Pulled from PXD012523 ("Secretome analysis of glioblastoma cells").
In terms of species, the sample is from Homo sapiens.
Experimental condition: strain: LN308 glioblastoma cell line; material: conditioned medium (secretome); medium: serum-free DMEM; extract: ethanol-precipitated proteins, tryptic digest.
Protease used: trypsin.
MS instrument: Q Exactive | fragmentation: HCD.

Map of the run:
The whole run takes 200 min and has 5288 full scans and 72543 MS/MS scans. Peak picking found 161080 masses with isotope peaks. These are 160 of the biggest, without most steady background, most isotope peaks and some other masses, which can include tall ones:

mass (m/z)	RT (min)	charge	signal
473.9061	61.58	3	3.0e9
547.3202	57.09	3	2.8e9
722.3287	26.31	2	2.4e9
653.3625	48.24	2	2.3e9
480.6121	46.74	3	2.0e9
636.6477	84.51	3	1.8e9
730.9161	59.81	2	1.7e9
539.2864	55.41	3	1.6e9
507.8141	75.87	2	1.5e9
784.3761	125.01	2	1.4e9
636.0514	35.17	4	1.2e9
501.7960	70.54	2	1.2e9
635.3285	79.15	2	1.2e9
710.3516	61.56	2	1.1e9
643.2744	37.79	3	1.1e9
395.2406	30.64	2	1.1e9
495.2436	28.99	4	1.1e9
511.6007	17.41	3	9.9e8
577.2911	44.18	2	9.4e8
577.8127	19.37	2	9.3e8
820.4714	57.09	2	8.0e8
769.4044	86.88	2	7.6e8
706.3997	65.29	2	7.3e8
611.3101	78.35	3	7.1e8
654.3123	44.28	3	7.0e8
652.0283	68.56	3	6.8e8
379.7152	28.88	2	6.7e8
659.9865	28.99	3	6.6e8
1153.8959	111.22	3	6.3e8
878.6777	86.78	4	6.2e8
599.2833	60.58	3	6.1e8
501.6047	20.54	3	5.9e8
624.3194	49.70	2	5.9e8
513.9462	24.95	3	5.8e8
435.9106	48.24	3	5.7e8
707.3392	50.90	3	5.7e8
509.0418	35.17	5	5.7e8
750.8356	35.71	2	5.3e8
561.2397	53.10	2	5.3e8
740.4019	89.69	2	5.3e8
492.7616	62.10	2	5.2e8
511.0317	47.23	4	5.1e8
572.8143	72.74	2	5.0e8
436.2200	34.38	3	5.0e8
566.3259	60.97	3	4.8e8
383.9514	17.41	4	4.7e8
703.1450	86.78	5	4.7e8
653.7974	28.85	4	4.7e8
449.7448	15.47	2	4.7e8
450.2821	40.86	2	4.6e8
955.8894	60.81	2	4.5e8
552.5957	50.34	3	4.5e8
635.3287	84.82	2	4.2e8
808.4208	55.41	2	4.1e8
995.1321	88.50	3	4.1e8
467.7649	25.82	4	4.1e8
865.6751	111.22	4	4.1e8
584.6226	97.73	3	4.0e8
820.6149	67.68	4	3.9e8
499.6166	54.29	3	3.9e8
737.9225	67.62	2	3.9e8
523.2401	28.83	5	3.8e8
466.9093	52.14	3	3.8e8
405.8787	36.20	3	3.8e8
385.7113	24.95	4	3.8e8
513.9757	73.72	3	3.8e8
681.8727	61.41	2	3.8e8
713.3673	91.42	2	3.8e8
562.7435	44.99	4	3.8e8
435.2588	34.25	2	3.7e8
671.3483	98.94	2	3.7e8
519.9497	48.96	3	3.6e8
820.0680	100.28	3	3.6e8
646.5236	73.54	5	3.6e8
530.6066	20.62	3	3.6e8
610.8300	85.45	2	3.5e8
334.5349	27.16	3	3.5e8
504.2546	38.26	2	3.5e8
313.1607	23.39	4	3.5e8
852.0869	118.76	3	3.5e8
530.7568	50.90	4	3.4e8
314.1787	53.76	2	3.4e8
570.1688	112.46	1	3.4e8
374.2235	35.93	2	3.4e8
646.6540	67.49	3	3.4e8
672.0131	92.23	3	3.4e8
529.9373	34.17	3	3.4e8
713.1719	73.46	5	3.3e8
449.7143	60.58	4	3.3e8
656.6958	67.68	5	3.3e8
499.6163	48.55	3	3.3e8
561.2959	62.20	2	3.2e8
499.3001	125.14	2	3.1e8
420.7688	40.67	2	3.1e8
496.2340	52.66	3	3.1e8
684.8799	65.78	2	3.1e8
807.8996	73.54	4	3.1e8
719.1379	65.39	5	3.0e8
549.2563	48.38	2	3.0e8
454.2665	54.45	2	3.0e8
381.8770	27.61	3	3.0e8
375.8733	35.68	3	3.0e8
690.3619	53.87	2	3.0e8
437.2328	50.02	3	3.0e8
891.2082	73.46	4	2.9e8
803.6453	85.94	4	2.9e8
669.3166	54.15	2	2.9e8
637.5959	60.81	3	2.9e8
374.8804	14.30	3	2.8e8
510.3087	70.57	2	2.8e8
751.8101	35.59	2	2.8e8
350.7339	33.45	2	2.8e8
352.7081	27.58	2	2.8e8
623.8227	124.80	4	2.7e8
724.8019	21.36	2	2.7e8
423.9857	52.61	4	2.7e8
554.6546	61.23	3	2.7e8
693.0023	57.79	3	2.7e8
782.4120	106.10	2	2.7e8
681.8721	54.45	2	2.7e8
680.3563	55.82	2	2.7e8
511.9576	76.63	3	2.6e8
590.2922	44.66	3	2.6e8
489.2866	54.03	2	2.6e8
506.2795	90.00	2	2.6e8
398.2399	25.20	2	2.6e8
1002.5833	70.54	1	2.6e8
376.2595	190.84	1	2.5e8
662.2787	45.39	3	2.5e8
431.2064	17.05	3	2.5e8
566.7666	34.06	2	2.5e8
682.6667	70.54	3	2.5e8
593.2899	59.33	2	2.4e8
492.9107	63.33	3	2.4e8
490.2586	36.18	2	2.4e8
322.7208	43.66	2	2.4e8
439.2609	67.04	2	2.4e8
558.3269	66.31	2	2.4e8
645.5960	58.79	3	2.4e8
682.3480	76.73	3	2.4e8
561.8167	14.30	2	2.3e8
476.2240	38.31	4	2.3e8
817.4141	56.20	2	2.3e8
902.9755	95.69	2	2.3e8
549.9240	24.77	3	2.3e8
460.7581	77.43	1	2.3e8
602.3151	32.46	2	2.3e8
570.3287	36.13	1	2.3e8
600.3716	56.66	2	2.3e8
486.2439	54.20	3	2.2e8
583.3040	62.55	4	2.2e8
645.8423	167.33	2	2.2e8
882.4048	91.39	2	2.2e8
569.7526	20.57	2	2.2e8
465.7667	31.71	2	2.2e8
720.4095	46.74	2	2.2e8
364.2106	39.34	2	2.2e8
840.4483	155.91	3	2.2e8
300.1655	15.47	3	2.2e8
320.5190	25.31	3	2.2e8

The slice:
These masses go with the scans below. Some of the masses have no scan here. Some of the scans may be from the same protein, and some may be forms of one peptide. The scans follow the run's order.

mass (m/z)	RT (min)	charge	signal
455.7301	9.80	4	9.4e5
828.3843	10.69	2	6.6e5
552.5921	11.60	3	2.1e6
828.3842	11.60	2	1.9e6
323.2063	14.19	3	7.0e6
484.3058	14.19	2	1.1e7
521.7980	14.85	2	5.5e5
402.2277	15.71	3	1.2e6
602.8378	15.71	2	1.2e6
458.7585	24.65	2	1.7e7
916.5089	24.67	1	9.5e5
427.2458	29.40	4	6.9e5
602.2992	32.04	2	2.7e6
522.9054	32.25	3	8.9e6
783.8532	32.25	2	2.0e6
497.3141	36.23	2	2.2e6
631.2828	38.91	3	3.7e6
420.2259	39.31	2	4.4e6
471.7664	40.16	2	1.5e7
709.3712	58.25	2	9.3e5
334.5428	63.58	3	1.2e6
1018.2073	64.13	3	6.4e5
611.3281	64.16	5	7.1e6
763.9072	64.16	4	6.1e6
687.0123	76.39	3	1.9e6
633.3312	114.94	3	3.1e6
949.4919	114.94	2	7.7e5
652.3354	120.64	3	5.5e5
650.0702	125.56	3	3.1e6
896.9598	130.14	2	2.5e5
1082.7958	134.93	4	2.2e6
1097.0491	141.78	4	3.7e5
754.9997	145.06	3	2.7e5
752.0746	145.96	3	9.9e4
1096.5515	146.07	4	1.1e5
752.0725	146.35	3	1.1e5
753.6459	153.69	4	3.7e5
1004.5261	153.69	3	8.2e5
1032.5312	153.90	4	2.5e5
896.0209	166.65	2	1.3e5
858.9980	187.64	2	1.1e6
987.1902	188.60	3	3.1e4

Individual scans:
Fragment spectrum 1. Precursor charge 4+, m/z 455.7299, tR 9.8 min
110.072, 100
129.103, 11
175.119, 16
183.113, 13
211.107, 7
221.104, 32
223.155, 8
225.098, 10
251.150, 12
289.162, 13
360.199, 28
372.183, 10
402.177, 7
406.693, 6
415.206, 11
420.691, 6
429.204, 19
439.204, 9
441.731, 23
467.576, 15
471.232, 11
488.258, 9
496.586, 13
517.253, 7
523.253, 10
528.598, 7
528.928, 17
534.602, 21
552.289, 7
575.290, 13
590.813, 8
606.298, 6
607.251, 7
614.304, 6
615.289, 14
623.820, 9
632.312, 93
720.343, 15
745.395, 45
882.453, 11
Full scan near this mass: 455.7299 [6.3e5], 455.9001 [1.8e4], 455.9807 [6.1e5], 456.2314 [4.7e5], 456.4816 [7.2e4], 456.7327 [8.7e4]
Ion assignments: 175.119 is y1, 289.162 is y2, 360.199 is y3, 488.258 is y4, 575.290 is y5, 632.312 is y6, 745.395 is y7, 882.453 is y8, 441.731 is y8(2+), 590.813 is y11(2+), 471.232 is y4-NH3, 614.304 is y6-H2O, 615.289 is y6-NH3, 223.155 is int LH-CO, 225.098 is int SH, 251.150 is int LH, 110.072 is Imm-H
Assignment: (cam)-LNSHMNALHLGSQANR, probability 55% / LNSH(cam)MNALHLGSQANR, probability 15%

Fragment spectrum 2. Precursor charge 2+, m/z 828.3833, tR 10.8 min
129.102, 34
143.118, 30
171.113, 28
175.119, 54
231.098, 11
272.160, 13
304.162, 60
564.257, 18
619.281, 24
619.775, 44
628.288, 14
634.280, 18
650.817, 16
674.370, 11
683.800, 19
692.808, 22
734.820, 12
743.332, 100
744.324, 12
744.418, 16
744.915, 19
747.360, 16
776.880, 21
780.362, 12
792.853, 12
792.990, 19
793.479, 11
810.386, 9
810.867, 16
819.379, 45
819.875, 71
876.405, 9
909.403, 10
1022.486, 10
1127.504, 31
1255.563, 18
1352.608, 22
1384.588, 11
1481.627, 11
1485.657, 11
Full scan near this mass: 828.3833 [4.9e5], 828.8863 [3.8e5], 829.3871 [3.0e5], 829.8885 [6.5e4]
Ion assignments: 175.119 is y1, 304.162 is y2, 634.280 is y5, 747.360 is y6, 876.405 is y7, 1127.504 is y9, 564.257 is y9(2+), 1255.563 is y10, 628.288 is y10(2+), 692.808 is y11(2+), 1485.657 is y12, 743.332 is y12(2+), 171.113 is b2, 272.160 is b3, 780.362 is b7, 909.403 is b8, 1022.486 is b9, 1352.608 is b12, 619.281 is y10-H2O(2+), 619.775 is y10-NH3(2+), 683.800 is y11-H2O(2+), 734.820 is y12-NH3(2+), 143.118 is a2, 819.379 is p-H2O(2+), 819.875 is p-NH3(2+), 231.098 is int TE
Assignment: AVTEQGH(cam)ELSNEER, probability 75%

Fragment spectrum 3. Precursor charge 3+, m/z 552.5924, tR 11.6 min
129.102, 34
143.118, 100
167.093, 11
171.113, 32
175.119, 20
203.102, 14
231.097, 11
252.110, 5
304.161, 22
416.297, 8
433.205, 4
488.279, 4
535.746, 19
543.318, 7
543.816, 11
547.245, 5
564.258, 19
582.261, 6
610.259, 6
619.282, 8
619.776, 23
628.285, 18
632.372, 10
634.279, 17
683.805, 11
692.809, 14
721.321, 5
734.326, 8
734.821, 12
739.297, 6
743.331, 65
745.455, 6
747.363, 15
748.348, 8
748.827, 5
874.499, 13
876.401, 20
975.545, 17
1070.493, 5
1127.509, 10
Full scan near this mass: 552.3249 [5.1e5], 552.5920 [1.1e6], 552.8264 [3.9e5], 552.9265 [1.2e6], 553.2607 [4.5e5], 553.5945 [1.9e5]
Ion assignments: 175.119 is y1, 304.161 is y2, 433.205 is y3, 547.245 is y4, 634.279 is y5, 747.363 is y6, 876.401 is y7, 1070.493 is y8, 535.746 is y8(2+), 1127.509 is y9, 564.258 is y9(2+), 628.285 is y10(2+), 692.809 is y11(2+), 743.331 is y12(2+), 171.113 is b2, 619.282 is y10-H2O(2+), 619.776 is y10-NH3(2+), 683.805 is y11-H2O(2+), 734.326 is y12-H2O(2+), 734.821 is y12-NH3(2+), 143.118 is a2, 203.102 is int TE-CO, 231.097 is int TE, 252.110 is int GH(cam)
Assignment: AVTEQGH(cam)ELSNEER, probability 90%

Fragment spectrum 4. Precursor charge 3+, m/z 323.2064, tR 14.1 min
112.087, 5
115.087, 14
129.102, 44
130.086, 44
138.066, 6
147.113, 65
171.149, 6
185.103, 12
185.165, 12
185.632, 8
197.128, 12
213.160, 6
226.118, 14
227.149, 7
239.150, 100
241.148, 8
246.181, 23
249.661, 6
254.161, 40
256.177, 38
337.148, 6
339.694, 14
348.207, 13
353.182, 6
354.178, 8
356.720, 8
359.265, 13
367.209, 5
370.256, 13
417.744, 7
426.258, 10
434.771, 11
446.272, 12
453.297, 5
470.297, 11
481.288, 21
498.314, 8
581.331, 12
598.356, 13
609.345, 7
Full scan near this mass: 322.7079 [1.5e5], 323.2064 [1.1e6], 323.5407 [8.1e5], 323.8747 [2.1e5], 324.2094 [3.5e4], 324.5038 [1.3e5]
Ion assignments: 147.113 is y1, 246.181 is y2, 359.265 is y3, 356.720 is y6(2+), 434.771 is y7(2+), 256.177 is b2, 481.288 is b4, 241.148 is b4(2+), 609.345 is b5, 129.102 is y1-H2O, 130.086 is y1-NH3, 470.297 is y4-NH3, 598.356 is y5-NH3, 348.207 is y6-NH3(2+), 426.258 is y7-NH3(2+), 239.150 is b2-NH3, 185.165 is int LV-CO, 213.160 is int LV, 226.118 is int PQ, 254.161 is int RP, 354.178 is int PQQ, 112.087 is Imm-R-NH3
Assignment: VRPQQLVK, probability 99%

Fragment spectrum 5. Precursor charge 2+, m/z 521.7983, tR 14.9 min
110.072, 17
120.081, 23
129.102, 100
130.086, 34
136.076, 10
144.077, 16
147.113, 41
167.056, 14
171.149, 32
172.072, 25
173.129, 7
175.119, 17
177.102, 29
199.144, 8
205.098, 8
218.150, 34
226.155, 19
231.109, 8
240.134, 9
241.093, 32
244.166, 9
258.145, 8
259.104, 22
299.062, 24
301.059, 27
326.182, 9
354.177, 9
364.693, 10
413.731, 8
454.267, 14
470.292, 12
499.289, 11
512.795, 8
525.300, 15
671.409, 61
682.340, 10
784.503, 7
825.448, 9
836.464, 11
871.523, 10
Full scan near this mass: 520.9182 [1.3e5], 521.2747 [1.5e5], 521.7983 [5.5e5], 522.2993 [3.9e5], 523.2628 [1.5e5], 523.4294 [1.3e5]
Ion assignments: 147.113 is y1, 218.150 is y2, 671.409 is y6, 871.523 is y8, 172.072 is b2, 259.104 is b3, 825.448 is b8, 129.102 is y1-H2O, 130.086 is y1-NH3, 241.093 is b3-H2O, 354.177 is b4-H2O, 144.077 is a2, 231.109 is a3, 512.795 is p-H2O(2+), 226.155 is int PK, 240.134 is int GSL-H2O, 258.145 is int GSL, 454.267 is int PKVE, 525.300 is int PKVEA
Assignment: (cam)-GGSLPKVEAK, probability 70%

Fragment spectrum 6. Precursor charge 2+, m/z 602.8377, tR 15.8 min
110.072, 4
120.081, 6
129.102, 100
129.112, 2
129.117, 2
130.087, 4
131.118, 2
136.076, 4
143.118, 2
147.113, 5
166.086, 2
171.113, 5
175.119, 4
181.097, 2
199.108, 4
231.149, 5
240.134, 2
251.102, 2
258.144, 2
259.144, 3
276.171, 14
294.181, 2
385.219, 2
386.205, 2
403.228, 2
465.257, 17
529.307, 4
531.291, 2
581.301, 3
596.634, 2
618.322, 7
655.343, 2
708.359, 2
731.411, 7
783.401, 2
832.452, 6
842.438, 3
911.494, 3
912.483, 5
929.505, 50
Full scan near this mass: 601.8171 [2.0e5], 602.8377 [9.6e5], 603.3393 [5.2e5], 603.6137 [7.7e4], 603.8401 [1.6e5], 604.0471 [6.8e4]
Ion assignments: 147.113 is y1, 403.228 is y3, 531.291 is y4, 618.322 is y5, 731.411 is y6, 832.452 is y7, 929.505 is y8, 465.257 is y8(2+), 529.307 is y9(2+), 276.171 is b2, 294.181 is b5(2+), 129.102 is y1-H2O, 130.087 is y1-NH3, 258.144 is y2-NH3, 385.219 is y3-H2O, 386.205 is y3-NH3, 911.494 is y8-H2O, 259.144 is b2-NH3, 171.113 is int PT-CO, 181.097 is int PT-H2O, 199.108 is int PT, 655.343 is int PTLSQQ, 120.081 is Imm-F
Assignment: FKPTLSQQQK, probability 99%

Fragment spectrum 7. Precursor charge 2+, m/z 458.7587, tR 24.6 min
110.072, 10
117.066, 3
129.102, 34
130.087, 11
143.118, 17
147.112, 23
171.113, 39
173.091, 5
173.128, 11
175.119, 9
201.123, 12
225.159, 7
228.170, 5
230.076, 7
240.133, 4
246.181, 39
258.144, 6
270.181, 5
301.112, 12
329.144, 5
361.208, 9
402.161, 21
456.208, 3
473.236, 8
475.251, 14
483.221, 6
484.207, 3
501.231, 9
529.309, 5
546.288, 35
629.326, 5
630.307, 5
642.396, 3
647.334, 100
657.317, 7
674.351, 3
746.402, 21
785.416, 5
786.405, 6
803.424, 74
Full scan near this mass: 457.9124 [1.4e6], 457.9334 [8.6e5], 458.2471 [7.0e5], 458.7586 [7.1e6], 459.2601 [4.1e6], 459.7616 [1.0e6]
Ion assignments: 147.112 is y1, 246.181 is y2, 361.208 is y3, 475.251 is y4, 546.288 is y5, 647.334 is y6, 746.402 is y7, 803.424 is y8, 171.113 is b2, 270.181 is b3, 129.102 is y1-H2O, 130.087 is y1-NH3, 228.170 is y2-H2O, 629.326 is y6-H2O, 630.307 is y6-NH3, 785.416 is y8-H2O, 786.405 is y8-NH3, 143.118 is a2, 173.091 is int TA, 173.128 is int VT-CO, 201.123 is int VT, 230.076 is int ND, 240.133 is int GVT-H2O, 258.144 is int GVT, 301.112 is int AND, 329.144 is int NDV, 402.161 is int TAND
Assignment: LGVTANDVK, probability 99%

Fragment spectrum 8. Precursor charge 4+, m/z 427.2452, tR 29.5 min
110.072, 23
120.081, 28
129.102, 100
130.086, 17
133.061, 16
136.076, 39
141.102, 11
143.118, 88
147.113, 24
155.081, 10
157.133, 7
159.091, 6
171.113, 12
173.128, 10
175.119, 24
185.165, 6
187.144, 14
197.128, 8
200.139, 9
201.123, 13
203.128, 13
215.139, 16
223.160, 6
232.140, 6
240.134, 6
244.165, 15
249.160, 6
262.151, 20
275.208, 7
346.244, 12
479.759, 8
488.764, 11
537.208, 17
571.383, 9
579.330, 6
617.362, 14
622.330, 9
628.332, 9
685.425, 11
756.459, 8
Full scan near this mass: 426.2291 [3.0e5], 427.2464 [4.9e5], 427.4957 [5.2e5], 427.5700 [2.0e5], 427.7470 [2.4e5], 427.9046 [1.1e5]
Ion assignments: 147.113 is y1, 275.208 is y2, 346.244 is y3, 223.160 is y4(2+), 617.362 is y6, 171.113 is b1, 622.330 is b5, 488.764 is b9(2+), 129.102 is y1-H2O, 130.086 is y1-NH3, 141.102 is b2-H2O(2+), 479.759 is b9-H2O(2+), 143.118 is a1, 110.072 is Imm-H
Assignment: (cam)-IKGEHPGLSIGDVAKK, probability 75% / IKGEH(cam)PGLSIGDVAKK, probability 10%

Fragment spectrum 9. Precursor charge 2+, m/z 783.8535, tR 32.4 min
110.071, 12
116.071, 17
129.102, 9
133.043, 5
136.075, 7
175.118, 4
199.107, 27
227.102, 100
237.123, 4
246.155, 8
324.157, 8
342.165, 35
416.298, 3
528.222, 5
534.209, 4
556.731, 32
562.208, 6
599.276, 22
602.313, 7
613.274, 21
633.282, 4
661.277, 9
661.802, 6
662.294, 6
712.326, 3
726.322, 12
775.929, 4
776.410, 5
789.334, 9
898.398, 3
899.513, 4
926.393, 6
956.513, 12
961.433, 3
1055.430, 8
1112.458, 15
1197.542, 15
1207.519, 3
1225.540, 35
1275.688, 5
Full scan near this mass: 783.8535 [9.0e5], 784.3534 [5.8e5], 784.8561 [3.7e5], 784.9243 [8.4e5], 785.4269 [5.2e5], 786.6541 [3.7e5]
Ion assignments: 116.071 is y1, 342.165 is y3, 562.208 is b4, 661.277 is b5, 789.334 is b6, 926.393 is b7, 1055.430 is b8, 528.222 is b8(2+), 1112.458 is b9, 556.731 is b9(2+), 1225.540 is b10, 613.274 is b10(2+), 661.802 is b11(2+), 726.322 is b12(2+), 227.102 is y2-H2O, 324.157 is y3-H2O, 237.123 is a2, 534.209 is a4, 633.282 is a5, 898.398 is a7, 1197.542 is a10, 110.071 is Imm-H, 133.043 is Imm-C(cam), 136.075 is Imm-Y
Assignment: YTC(cam)HVQHEGLPEP, probability 99%

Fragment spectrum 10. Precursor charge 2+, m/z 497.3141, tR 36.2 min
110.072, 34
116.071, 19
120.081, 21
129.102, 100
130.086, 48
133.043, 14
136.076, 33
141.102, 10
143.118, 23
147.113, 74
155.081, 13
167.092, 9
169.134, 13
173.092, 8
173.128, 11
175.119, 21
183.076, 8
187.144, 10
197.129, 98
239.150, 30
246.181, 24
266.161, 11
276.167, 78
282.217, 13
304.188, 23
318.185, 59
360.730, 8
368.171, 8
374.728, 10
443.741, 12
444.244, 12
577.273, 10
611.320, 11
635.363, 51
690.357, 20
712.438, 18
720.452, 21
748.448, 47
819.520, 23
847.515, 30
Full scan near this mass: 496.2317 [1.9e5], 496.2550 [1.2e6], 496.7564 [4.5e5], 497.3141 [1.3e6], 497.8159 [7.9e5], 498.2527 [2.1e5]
Against scan 4, this peptide measures about 26.02 Da heavier. Shared peaks include that scan's y1 and y2. Shifted by that mass: scan 4's b5 to 635.363.
Ion assignments: 147.113 is y1, 246.181 is y2, 712.438 is y6, 635.363 is b5, 318.185 is b5(2+), 748.448 is b6, 374.728 is b6(2+), 847.515 is b7, 129.102 is y1-H2O, 130.086 is y1-NH3, 720.452 is a6, 819.520 is a7
Assignment: (+26)-VRPQQLVK, probability 70%

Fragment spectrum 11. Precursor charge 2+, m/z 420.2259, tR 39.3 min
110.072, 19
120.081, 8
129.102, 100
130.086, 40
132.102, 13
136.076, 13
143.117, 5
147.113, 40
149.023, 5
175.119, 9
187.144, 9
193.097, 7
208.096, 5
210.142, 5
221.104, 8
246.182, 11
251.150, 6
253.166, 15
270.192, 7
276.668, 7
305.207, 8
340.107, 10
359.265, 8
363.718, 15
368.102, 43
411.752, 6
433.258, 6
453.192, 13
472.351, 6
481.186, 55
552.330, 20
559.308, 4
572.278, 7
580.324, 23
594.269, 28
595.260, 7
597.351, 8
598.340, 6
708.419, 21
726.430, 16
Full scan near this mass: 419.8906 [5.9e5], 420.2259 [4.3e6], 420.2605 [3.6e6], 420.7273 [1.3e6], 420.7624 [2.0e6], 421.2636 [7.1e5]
Ion assignments: 147.113 is y1, 246.182 is y2, 359.265 is y3, 472.351 is y4, 305.207 is y5(2+), 368.102 is b3, 481.186 is b4, 594.269 is b5, 129.102 is y1-H2O, 130.086 is y1-NH3, 340.107 is a3, 453.192 is a4, 251.150 is int HL, 110.072 is Imm-H
Assignment: C(pyrocam)SHLLVK, probability 75%

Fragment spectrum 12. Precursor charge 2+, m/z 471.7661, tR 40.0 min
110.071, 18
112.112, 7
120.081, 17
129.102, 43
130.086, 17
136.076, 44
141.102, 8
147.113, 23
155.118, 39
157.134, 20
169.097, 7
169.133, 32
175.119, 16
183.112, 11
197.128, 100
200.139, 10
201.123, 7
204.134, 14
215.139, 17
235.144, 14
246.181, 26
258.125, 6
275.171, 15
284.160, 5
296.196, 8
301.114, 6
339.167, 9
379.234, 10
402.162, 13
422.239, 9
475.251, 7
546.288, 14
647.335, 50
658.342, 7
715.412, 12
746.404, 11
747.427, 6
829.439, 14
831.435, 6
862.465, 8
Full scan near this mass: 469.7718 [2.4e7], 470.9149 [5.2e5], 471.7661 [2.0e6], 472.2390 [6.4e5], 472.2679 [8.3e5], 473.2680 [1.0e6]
Relative to scan 7, this peptide measures about 26.01 Da heavier. The peaks in common include scan 7's y1, y2, y4, y5, y6 and y7. Shifted by that mass: that scan's b2 to 197.128, b3 to 296.196.
Ion assignments: 147.113 is y1, 246.181 is y2, 475.251 is y4, 546.288 is y5, 647.335 is y6, 746.404 is y7, 197.128 is b2, 296.196 is b3, 129.102 is y1-H2O, 130.086 is y1-NH3, 379.234 is b4-H2O, 112.112 is a1, 169.133 is a2, 183.112 is int VT-H2O, 201.123 is int VT, 301.114 is int AND, 402.162 is int TAND
Assignment: (+26)-LGVTANDVK, probability 55%

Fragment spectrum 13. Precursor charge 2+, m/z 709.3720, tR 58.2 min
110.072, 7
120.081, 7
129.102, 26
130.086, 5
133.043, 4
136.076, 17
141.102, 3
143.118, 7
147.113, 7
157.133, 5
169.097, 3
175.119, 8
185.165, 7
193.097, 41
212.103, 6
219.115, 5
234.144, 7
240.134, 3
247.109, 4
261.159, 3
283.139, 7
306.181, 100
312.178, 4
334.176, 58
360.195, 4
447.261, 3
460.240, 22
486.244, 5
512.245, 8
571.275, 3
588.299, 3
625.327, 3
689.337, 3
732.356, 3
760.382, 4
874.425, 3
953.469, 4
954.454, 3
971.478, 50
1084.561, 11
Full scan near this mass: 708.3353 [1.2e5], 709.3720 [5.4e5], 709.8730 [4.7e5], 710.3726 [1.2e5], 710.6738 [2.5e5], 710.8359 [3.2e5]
Ion assignments: 147.113 is y1, 234.144 is y2, 460.240 is y4, 588.299 is y5, 760.382 is y7, 874.425 is y8, 971.478 is y9, 486.244 is y9(2+), 1084.561 is y10, 334.176 is b2, 447.261 is b3, 129.102 is y1-H2O, 130.086 is y1-NH3, 571.275 is y5-NH3, 953.469 is y9-H2O, 954.454 is y9-NH3, 193.097 is a1, 306.181 is a2, 212.103 is int PN, 283.139 is int PNA, 512.245 is int PNATQ, 136.076 is Imm-Y
Assignment: (cam)-YLIPNATQPESK, probability 70%

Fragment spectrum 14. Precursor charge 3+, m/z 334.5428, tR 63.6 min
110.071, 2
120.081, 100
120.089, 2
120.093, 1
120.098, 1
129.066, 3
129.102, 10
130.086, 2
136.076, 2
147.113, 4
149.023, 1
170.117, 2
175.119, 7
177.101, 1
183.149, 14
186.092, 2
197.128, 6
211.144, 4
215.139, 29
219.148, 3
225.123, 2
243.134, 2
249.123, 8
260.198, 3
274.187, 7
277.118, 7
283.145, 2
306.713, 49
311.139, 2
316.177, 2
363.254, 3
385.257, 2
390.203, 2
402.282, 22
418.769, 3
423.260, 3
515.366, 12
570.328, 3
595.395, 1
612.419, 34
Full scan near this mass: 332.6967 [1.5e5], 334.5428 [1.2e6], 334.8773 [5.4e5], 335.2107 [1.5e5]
Ion assignments: 175.119 is y1, 274.187 is y2, 402.282 is y3, 515.366 is y4, 612.419 is y5, 306.713 is y5(2+), 363.254 is y6(2+), 277.118 is b2, 390.203 is b3, 385.257 is y3-NH3, 595.395 is y5-NH3, 418.769 is y7-H2O(2+), 249.123 is a2, 183.149 is int IP-CO, 211.144 is int IP, 215.139 is int EI-CO, 225.123 is int EI-H2O, 243.134 is int EI, 120.081 is Imm-F
Assignment: FEIPIKVR, probability 99%

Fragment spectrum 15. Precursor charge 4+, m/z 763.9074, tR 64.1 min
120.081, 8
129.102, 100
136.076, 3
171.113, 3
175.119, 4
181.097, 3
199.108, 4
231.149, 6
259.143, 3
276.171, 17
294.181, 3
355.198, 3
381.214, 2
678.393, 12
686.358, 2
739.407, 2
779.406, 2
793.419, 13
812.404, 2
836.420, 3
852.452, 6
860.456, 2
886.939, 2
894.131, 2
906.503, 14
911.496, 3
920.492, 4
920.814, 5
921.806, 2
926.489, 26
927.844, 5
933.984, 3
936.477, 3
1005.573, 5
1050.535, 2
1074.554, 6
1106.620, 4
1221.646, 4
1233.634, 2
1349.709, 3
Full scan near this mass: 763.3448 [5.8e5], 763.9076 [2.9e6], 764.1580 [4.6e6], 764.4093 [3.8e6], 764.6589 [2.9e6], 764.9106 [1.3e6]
Ion assignments: 175.119 is y1, 678.393 is y6, 793.419 is y7, 906.503 is y8, 1005.573 is y9, 1106.620 is y10, 1221.646 is y11, 739.407 is y13(2+), 933.984 is y16(2+), 1233.634 is y21(2+), 860.456 is y22(3+), 894.131 is y23(3+), 926.489 is y24(3+), 276.171 is b2, 294.181 is b5(2+), 1349.709 is b11, 852.452 is b14(2+), 259.143 is b2-NH3, 779.406 is b13-H2O(2+), 171.113 is int PT-CO, 181.097 is int PT-H2O, 199.108 is int PT, 355.198 is int PEK, 120.081 is Imm-F, 136.076 is Imm-Y
Assignment: FKPTLSQQQKYPEKQDTVIDGSFIVR, probability 99%

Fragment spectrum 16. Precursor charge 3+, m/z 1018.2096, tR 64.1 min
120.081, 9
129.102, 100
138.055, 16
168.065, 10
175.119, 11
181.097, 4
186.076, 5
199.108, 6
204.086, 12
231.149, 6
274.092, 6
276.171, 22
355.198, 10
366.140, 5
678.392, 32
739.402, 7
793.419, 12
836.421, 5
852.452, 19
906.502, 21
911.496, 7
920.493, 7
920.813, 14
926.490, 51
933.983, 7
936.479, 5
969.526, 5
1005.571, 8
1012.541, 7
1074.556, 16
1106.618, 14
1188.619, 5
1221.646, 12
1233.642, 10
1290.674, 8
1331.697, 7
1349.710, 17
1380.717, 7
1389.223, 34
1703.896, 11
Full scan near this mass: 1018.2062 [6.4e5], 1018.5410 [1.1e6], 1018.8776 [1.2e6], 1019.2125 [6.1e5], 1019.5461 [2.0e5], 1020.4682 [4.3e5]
The same neutral mass as scan 15, at another charge and at about the same time. Recurring here: scan 15's y8, y9, y10, y11, y13(2+), y16(2+), y21(2+) and y24(3+).
Ion assignments: 175.119 is y1, 678.392 is y6, 793.419 is y7, 906.502 is y8, 1005.571 is y9, 1106.618 is y10, 1221.646 is y11, 739.402 is y13(2+), 933.983 is y16(2+), 1233.642 is y21(2+), 1389.223 is y24(2+), 926.490 is y24(3+), 276.171 is b2, 1349.710 is b11, 1703.896 is b14, 852.452 is b14(2+), 1380.717 is y24-NH3(2+), 1331.697 is b11-H2O, 181.097 is int PT-H2O, 199.108 is int PT, 355.198 is int PEK, 120.081 is Imm-F
Assignment: FKPTLSQQQKYPEKQDTVIDGSFIVR, probability 99%

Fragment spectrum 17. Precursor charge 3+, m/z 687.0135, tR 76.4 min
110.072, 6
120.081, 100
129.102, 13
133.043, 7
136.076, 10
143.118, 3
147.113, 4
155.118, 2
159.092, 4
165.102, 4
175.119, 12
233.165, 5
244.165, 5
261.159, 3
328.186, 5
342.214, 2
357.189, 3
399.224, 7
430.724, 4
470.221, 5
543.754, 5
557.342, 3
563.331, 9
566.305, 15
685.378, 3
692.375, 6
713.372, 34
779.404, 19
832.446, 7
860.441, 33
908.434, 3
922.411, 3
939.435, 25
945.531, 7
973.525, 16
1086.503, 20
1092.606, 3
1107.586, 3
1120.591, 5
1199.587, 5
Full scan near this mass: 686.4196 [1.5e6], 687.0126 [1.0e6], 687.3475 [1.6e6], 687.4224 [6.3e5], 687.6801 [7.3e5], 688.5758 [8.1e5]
Ion assignments: 147.113 is y1, 244.165 is y2, 563.331 is y4, 692.375 is y5, 779.404 is y6, 939.435 is y7, 470.221 is y7(2+), 1086.503 is y8, 543.754 is y8(2+), 1199.587 is y9, 566.305 is b5, 713.372 is b6, 357.189 is b6(2+), 860.441 is b7, 430.724 is b7(2+), 973.525 is b8, 1120.591 is b9, 908.434 is b14(2+), 129.102 is y1-H2O, 922.411 is y7-NH3, 685.378 is a6, 832.446 is a7, 945.531 is a8, 233.165 is int FL-CO, 261.159 is int FL, 120.081 is Imm-F, 133.043 is Imm-C(cam), 136.076 is Imm-Y
Assignment: (cam)-RPPSAFFLFC(cam)SEYRPK, probability 50%

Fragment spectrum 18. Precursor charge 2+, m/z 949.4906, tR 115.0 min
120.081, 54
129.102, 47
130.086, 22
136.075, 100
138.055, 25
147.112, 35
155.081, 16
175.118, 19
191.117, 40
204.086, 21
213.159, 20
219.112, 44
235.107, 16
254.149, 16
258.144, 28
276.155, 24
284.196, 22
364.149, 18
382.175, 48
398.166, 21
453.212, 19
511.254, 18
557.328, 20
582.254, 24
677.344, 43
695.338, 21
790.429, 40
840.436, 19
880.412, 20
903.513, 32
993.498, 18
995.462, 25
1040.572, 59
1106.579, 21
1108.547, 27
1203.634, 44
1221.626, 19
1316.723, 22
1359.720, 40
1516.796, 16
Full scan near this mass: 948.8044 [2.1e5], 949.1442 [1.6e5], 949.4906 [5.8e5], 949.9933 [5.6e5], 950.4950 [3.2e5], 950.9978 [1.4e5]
Ion assignments: 147.112 is y1, 276.155 is y2, 677.344 is y6, 790.429 is y7, 903.513 is y8, 1040.572 is y9, 1203.634 is y10, 1316.723 is y11, 1516.796 is y13, 840.436 is y14(2+), 219.112 is b2, 382.175 is b3, 453.212 is b4, 582.254 is b5, 695.338 is b6, 995.462 is b8, 1108.547 is b9, 1221.626 is b10, 129.102 is y1-H2O, 130.086 is y1-NH3, 258.144 is y2-H2O, 191.117 is a2, 235.107 is int YA, 364.149 is int YAE, 120.081 is Imm-F, 136.075 is Imm-Y
Assignment: AFYAELYHIISSNLEK, probability 99%

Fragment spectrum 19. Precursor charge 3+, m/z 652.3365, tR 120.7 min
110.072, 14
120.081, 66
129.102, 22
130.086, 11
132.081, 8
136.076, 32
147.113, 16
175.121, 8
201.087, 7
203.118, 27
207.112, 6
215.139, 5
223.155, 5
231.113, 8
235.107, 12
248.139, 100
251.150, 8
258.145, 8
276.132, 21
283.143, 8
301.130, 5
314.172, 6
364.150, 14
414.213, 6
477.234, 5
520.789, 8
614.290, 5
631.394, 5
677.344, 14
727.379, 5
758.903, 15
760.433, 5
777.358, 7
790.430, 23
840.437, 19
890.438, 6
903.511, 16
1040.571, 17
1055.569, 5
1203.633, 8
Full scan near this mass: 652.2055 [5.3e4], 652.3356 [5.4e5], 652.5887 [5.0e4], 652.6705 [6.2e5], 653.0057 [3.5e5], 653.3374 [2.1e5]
Relative to scan 18, the neutral mass is about 57.02 Da heavier. Recurring here: that scan's y1, y6, y7, y8, y9 and y10. Shifted by that mass: that scan's b2 to 276.132.
Ion assignments: 147.113 is y1, 677.344 is y6, 790.430 is y7, 903.511 is y8, 1040.571 is y9, 520.789 is y9(2+), 1203.633 is y10, 758.903 is y13(2+), 276.132 is b2, 129.102 is y1-H2O, 130.086 is y1-NH3, 258.145 is y2-H2O, 248.139 is a2, 201.087 is int AE, 207.112 is int YA-CO, 223.155 is int HI-CO, 235.107 is int YA, 251.150 is int HI, 301.130 is int YH, 314.172 is int AEL, 364.150 is int YAE, 414.213 is int LYH, 477.234 is int YAEL, 110.072 is Imm-H, 120.081 is Imm-F, 136.076 is Imm-Y
Assignment: (cam)-AFYAELYHIISSNLEK, probability 65%

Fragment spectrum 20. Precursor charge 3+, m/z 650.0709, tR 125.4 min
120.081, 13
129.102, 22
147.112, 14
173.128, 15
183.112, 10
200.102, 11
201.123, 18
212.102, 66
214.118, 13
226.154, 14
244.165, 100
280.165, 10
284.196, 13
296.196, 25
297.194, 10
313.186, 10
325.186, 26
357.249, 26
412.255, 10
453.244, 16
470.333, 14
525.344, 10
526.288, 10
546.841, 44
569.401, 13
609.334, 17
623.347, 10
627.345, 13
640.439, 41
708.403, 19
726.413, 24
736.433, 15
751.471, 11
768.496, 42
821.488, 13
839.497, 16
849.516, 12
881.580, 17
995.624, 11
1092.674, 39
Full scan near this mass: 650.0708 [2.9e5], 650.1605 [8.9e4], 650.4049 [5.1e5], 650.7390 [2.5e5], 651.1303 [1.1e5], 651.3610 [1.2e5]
Ion assignments: -
Assignment: no confident match

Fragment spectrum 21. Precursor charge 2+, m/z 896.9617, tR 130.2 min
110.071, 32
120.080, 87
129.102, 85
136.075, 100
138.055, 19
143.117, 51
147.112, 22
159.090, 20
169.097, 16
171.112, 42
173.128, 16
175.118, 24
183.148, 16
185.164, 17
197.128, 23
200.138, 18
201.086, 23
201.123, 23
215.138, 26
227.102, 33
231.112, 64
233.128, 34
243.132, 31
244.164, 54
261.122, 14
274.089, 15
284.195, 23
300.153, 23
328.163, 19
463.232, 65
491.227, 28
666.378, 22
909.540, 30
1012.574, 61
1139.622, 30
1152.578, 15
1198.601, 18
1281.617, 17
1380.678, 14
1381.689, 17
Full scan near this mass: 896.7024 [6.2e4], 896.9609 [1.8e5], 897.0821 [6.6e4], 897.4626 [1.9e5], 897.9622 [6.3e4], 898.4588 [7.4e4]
Ion assignments: 147.112 is y1, 244.164 is y2, 909.540 is y9, 1139.622 is y11, 231.112 is b2, 328.163 is b3, 491.227 is b4, 129.102 is y1-H2O, 463.232 is a4, 284.195 is int VIA, 120.080 is Imm-F, 136.075 is Imm-Y
Assignment: (+26)-FGPYYTEPVIAGLDPK, probability 40%

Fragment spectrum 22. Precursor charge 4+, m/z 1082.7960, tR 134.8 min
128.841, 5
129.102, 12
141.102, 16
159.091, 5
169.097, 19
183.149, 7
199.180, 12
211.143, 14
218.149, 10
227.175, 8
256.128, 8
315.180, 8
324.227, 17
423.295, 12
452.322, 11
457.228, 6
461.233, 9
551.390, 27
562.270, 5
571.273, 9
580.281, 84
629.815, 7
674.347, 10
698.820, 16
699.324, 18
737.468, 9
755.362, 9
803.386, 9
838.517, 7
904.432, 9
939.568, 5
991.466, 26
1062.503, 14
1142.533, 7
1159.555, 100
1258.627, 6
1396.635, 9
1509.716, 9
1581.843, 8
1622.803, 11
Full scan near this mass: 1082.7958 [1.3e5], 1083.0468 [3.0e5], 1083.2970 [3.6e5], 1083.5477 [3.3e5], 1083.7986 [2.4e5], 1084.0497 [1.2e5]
Ion assignments: 218.149 is y2, 461.233 is y4, 674.347 is y6, 803.386 is y7, 904.432 is y8, 991.466 is y9, 1062.503 is y10, 1159.555 is y11, 580.281 is y11(2+), 1258.627 is y12, 629.815 is y12(2+), 1581.843 is y15, 227.175 is b2, 457.228 is b4, 1396.635 is b12, 698.820 is b12(2+), 1509.716 is b13, 755.362 is b13(2+), 1622.803 is b14, 129.102 is y1-H2O, 1142.533 is y11-NH3, 571.273 is y11-H2O(2+), 199.180 is a2, 141.102 is int PA-CO, 169.097 is int PA, 183.149 is int PL-CO, 211.143 is int PL, 256.128 is int PAS, 315.180 is int WK, 324.227 is int PLL, 423.295 is int PLLV, 452.322 is int KPLL, 159.091 is Imm-W, 699.324 is b12(2+) iso1
Assignment: ILDDLSPHDQFDLISFSSEATTWKPLLVPASTENVNEAK, probability 90%

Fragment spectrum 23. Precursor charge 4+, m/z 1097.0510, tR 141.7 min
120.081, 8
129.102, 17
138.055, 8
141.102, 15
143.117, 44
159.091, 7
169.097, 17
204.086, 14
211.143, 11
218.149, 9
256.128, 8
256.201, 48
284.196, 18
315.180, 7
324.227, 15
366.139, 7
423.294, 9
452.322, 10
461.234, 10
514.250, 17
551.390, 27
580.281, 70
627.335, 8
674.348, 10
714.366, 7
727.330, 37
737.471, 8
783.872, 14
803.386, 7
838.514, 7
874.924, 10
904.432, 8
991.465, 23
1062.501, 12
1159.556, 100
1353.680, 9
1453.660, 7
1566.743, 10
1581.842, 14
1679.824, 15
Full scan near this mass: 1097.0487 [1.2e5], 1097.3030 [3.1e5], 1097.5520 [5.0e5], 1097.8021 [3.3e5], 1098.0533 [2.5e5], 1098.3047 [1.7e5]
Ion assignments: 218.149 is y2, 461.234 is y4, 674.348 is y6, 803.386 is y7, 904.432 is y8, 991.465 is y9, 1062.501 is y10, 1159.556 is y11, 580.281 is y11(2+), 1581.842 is y15, 1353.680 is y25(2+), 284.196 is b2, 514.250 is b4, 627.335 is b5, 714.366 is b6, 1453.660 is b12, 727.330 is b12(2+), 1566.743 is b13, 783.872 is b13(2+), 1679.824 is b14, 129.102 is y1-H2O, 874.924 is b15-H2O(2+), 143.117 is a1, 256.201 is a2, 141.102 is int PA-CO, 169.097 is int PA, 211.143 is int PL, 256.128 is int PAS, 315.180 is int WK, 324.227 is int PLL, 423.294 is int PLLV, 452.322 is int KPLL, 120.081 is Imm-F, 159.091 is Imm-W
Assignment: (cam)-ILDDLSPHDQFDLISFSSEATTWKPLLVPASTENVNEAK, probability 35%

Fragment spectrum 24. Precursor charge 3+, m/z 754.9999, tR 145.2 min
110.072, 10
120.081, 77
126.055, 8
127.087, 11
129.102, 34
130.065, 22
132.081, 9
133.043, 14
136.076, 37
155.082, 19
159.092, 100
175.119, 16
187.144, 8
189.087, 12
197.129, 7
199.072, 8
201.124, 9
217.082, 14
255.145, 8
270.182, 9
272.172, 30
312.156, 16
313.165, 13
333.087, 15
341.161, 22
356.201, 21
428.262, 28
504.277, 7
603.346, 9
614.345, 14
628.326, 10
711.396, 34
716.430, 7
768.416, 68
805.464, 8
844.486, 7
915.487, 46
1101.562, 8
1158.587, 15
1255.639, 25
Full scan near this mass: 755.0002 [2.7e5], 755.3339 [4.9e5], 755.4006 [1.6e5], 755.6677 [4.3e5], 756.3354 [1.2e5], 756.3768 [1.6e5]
Ion assignments: 175.119 is y1, 272.172 is y2, 428.262 is y4, 614.345 is y5, 711.396 is y6, 356.201 is y6(2+), 768.416 is y7, 915.487 is y8, 1101.562 is y9, 1158.587 is y10, 1255.639 is y11, 628.326 is y11(2+), 217.082 is b2, 255.145 is y2-NH3, 199.072 is b2-H2O, 312.156 is b3-H2O, 189.087 is a2, 127.087 is int PG-CO, 155.082 is int PG, 197.129 is int VP, 333.087 is int C(cam)GD, 341.161 is int WPG, 120.081 is Imm-F, 133.043 is Imm-C(cam), 159.092 is Imm-W
Assignment: DTLC(cam)GDC(cam)WPGWFGPWGVPR, probability 99%

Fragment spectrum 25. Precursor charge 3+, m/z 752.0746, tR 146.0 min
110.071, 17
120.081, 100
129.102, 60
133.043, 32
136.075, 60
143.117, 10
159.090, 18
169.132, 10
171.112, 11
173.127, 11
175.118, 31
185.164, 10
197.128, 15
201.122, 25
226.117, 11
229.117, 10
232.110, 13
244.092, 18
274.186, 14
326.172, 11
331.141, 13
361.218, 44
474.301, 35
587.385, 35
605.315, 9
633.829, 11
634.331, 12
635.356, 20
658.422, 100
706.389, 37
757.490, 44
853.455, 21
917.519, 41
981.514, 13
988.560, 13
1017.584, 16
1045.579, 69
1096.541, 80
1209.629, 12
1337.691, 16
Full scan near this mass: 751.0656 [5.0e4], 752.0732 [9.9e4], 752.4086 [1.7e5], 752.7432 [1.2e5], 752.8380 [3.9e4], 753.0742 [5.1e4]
Ion assignments: -
Assignment: no peptide assigned

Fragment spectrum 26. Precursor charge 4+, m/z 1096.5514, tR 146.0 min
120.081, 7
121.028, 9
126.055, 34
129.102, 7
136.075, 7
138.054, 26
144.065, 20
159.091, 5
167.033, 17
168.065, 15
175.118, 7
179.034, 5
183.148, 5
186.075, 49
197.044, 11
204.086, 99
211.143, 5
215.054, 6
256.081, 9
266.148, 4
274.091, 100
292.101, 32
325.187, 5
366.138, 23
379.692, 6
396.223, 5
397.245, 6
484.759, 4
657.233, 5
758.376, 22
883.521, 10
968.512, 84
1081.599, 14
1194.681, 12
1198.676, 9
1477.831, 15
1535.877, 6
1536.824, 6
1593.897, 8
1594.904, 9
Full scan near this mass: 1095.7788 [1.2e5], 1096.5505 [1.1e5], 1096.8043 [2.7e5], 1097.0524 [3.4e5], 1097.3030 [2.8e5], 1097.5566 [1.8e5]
Ion assignments: -
Assignment: unidentified

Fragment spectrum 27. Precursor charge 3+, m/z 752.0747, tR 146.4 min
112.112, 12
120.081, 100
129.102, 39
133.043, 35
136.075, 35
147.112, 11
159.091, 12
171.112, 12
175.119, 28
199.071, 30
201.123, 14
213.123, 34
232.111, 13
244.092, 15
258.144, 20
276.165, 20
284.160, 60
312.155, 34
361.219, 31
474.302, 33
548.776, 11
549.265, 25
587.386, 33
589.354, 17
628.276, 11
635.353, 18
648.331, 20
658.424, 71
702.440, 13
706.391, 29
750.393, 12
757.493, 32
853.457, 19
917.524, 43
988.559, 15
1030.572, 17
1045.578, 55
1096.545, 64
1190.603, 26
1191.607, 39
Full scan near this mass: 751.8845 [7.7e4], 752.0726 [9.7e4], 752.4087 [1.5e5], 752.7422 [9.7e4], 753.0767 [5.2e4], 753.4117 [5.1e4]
Ion assignments: -
Assignment: no confident match

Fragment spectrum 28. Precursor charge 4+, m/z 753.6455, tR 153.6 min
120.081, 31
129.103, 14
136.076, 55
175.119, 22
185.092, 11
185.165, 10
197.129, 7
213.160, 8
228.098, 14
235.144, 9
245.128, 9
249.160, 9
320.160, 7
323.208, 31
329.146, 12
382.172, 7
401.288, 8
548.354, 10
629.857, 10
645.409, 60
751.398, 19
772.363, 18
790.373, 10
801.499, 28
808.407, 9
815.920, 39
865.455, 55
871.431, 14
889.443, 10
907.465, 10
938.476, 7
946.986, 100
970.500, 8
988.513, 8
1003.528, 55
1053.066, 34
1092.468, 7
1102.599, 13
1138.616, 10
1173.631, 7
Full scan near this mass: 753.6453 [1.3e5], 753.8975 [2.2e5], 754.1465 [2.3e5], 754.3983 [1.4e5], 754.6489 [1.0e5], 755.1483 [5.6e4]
Ion assignments: 175.119 is y1, 401.288 is y3, 548.354 is y4, 645.409 is y5, 323.208 is y5(2+), 801.499 is y7, 1102.599 is y9, 629.857 is y10(2+), 751.398 is y12(2+), 815.920 is y13(2+), 865.455 is y14(2+), 946.986 is y15(2+), 1003.528 is y16(2+), 1053.066 is y17(2+), 1173.631 is y20(2+), 938.476 is y15-NH3(2+), 228.098 is b3-H2O, 329.146 is b4-H2O, 790.373 is b9-H2O, 889.443 is b10-H2O, 988.513 is b11-H2O, 185.165 is int VL-CO, 197.129 is int VP, 213.160 is int VL, 245.128 is int PF, 320.160 is int ATF, 120.081 is Imm-F, 136.076 is Imm-Y
Assignment: GSTTATFAAVVLYVENERWDGVPFILR, probability 99%

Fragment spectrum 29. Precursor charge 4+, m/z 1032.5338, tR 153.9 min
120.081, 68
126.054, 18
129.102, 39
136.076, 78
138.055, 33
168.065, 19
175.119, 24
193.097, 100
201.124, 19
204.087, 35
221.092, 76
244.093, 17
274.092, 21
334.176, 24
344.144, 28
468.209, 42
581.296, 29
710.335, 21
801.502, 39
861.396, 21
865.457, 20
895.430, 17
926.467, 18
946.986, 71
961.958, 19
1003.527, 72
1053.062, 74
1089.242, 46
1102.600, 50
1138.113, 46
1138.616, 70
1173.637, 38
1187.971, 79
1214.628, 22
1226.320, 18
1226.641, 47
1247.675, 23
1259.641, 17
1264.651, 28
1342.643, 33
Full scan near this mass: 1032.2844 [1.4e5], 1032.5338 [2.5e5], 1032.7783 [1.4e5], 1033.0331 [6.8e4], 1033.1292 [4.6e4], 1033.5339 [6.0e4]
Ion assignments: 175.119 is y1, 801.502 is y7, 1102.600 is y9, 865.457 is y14(2+), 946.986 is y15(2+), 1003.527 is y16(2+), 1053.062 is y17(2+), 1138.113 is y19(2+), 1173.637 is y20(2+), 1187.971 is y32(3+), 1226.320 is y33(3+), 1264.651 is y34(3+), 221.092 is b2, 334.176 is b3, 861.396 is b8, 1342.643 is b13-NH3, 193.097 is a2, 201.124 is int TV, 244.093 is int EN, 344.144 is int LDD, 120.081 is Imm-F, 136.076 is Imm-Y, 1138.616 is y19(2+) iso1
Assignment: GYLDDPTVPRGSTTATFAAVVLYVENERWDGVPFILR isolated at M+2, probability 90%

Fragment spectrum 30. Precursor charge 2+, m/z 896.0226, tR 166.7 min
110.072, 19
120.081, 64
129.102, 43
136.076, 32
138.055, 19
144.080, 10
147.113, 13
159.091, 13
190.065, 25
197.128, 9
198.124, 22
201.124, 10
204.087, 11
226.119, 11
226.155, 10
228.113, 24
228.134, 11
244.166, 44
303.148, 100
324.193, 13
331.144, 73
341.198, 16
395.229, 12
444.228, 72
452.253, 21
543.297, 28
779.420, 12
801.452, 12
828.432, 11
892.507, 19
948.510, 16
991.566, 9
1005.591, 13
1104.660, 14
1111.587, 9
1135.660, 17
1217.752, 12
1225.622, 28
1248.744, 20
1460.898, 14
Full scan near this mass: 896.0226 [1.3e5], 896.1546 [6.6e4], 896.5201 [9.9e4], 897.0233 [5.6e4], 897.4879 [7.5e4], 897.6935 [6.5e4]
Ion assignments: 147.113 is y1, 244.166 is y2, 1135.660 is y9, 1248.744 is y10, 1460.898 is y12, 331.144 is b2, 444.228 is b3, 543.297 is b4, 129.102 is y1-H2O, 226.155 is y2-H2O, 190.065 is a1, 303.148 is a2, 110.072 is Imm-H, 159.091 is Imm-W
Assignment: (cam)-C(cam)ILVITWIQHLIPK, probability 35%

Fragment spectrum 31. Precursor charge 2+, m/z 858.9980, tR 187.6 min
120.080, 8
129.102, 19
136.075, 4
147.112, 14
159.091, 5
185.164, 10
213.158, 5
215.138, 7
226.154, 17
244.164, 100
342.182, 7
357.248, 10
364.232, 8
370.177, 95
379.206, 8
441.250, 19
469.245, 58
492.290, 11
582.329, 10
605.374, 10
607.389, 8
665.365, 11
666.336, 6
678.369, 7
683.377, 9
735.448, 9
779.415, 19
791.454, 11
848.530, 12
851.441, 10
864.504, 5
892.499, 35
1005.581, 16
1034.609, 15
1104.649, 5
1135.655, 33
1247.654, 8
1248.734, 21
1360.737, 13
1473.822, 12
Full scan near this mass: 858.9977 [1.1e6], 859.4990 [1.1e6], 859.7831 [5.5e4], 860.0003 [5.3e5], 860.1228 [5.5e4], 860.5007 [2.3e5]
Ion assignments: 147.112 is y1, 244.164 is y2, 357.248 is y3, 607.389 is y5, 735.448 is y6, 848.530 is y7, 1034.609 is y8, 1135.655 is y9, 1248.734 is y10, 370.177 is b3, 469.245 is b4, 582.329 is b5, 683.377 is b6, 1247.654 is b10, 1360.737 is b11, 1473.822 is b12, 129.102 is y1-H2O, 226.154 is y2-H2O, 665.365 is b6-H2O, 851.441 is b7-H2O, 342.182 is a3, 441.250 is a4, 185.164 is int LV-CO, 213.158 is int LV, 215.138 is int IT, 364.232 is int HLI, 379.206 is int IQH, 492.290 is int IQHL, 159.091 is Imm-W
Assignment: C(pyrocam)ILVITWIQHLIPK, probability 70%

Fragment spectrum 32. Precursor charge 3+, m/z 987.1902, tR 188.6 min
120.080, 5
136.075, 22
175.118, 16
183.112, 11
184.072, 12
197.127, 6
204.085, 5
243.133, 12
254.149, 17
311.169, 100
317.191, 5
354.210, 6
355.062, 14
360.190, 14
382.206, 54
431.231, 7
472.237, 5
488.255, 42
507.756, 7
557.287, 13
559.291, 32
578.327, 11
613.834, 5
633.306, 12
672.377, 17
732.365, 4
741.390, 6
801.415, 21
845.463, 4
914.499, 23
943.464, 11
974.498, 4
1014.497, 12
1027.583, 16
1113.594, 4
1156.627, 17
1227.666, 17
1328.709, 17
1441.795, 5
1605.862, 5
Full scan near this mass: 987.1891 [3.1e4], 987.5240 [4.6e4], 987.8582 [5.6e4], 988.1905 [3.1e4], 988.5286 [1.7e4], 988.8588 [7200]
Ion assignments: 175.118 is y1, 317.191 is y3, 431.231 is y4, 488.255 is y5, 559.291 is y6, 672.377 is y7, 801.415 is y8, 914.499 is y9, 1027.583 is y10, 1156.627 is y11, 1227.666 is y12, 1328.709 is y13, 1441.795 is y14, 183.112 is b2, 254.149 is b3, 311.169 is b4, 382.206 is b5, 578.327 is b7, 741.390 is b8, 943.464 is b10, 1014.497 is b11, 354.210 is a5, 197.127 is int PV, 243.133 is int LE, 360.190 is int PVY, 633.306 is int PVYMAA, 136.075 is Imm-Y
Assignment: (+26)-VGAGAPVYMAAVLEYLTAEILELAGNAAR, probability 90%

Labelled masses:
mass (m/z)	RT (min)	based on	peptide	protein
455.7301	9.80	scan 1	(cam)-LNSHMNALHLGSQANR (uncertain)	G6PD, if the peptide is right
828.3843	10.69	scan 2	AVTEQGH(cam)ELSNEER (uncertain)	YWHAB, if the peptide is right
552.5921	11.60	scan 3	AVTEQGH(cam)ELSNEER	YWHAB
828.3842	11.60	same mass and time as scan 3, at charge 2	AVTEQGH(cam)ELSNEER	YWHAB
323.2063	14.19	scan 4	VRPQQLVK	ITIH4 of Bos taurus, a contaminant
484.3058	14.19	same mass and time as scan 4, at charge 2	VRPQQLVK	ITIH4 of Bos taurus, a contaminant
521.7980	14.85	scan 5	(cam)-GGSLPKVEAK (uncertain)	NPM1, if the peptide is right
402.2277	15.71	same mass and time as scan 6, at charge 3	FKPTLSQQQK	ITIH4 of Bos taurus, a contaminant
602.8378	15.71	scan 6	FKPTLSQQQK	ITIH4 of Bos taurus, a contaminant
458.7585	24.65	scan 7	LGVTANDVK	MDH1
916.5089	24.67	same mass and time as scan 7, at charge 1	LGVTANDVK	MDH1
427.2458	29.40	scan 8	(cam)-IKGEHPGLSIGDVAKK (site uncertain)	HMGB1 (or a close relative)
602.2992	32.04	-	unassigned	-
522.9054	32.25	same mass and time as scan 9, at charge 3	YTC(cam)HVQHEGLPEP	HLA-H (or a close relative)
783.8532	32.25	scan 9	YTC(cam)HVQHEGLPEP	HLA-H (or a close relative)
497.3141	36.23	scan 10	(+26)-VRPQQLVK (uncertain)	ITIH4 of Bos taurus, a contaminant, if the peptide is right
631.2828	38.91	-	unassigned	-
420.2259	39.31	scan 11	C(pyrocam)SHLLVK (uncertain)	PIN1, if the peptide is right
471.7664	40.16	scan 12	(+26)-LGVTANDVK (uncertain)	MDH1, if the peptide is right
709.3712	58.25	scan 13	(cam)-YLIPNATQPESK (uncertain)	YWHAB, if the peptide is right
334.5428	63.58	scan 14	FEIPIKVR	ACSL4
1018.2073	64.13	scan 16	FKPTLSQQQKYPEKQDTVIDGSFIVR	ITIH4 of Bos taurus, a contaminant
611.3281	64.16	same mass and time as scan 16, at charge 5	FKPTLSQQQKYPEKQDTVIDGSFIVR	ITIH4 of Bos taurus, a contaminant
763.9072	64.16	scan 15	FKPTLSQQQKYPEKQDTVIDGSFIVR	ITIH4 of Bos taurus, a contaminant
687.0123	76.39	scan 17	(cam)-RPPSAFFLFC(cam)SEYRPK (uncertain)	HMGB1, if the peptide is right
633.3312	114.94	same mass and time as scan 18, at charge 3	AFYAELYHIISSNLEK	PSME2
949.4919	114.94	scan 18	AFYAELYHIISSNLEK	PSME2
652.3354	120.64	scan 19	(cam)-AFYAELYHIISSNLEK (uncertain)	PSME2, if the peptide is right
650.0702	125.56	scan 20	unassigned	-
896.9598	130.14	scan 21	(+26)-FGPYYTEPVIAGLDPK (only a guess)	PSMB3, if the peptide is right
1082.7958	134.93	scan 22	ILDDLSPHDQFDLISFSSEATTWKPLLVPASTENVNEAK	ITIH4 of Bos taurus, a contaminant
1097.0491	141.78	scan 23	(cam)-ILDDLSPHDQFDLISFSSEATTWKPLLVPASTENVNEAK (only a guess)	ITIH4 of Bos taurus, a contaminant, if the peptide is right
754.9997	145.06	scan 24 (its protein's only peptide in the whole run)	DTLC(cam)GDC(cam)WPGWFGPWGVPR	RELT (rests on one peptide)
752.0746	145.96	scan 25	unassigned	-
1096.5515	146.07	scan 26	unassigned	-
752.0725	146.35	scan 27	unassigned	-
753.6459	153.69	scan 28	GSTTATFAAVVLYVENERWDGVPFILR	G6PD
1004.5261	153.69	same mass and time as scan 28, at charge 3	GSTTATFAAVVLYVENERWDGVPFILR	G6PD
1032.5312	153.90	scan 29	GYLDDPTVPRGSTTATFAAVVLYVENERWDGVPFILR isolated at M+2	G6PD
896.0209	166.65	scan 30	(cam)-C(cam)ILVITWIQHLIPK (only a guess)	PSME2, if the peptide is right
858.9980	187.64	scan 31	C(pyrocam)ILVITWIQHLIPK (uncertain)	PSME2, if the peptide is right
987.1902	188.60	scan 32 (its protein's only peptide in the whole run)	(+26)-VGAGAPVYMAAVLEYLTAEILELAGNAAR	H2AC18 (or a close relative) (rests on one peptide)

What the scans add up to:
- Scans 4, 6, 15, 16 and 22: 4 peptides of Inter-alpha-trypsin inhibitor heavy chain H4 (ITIH4, Q3T052, Bos taurus), a common contaminant. These scans cover residues 164-171, 216-241 and 301-339 of its 916 residues. Scans 10 and 23 may belong here too.
- Scans 28 and 29: 2 peptides of Glucose-6-phosphate 1-dehydrogenase (G6PD, P11413). These scans cover residues 321-357 of its 515 residues. Scan 1 may belong here too.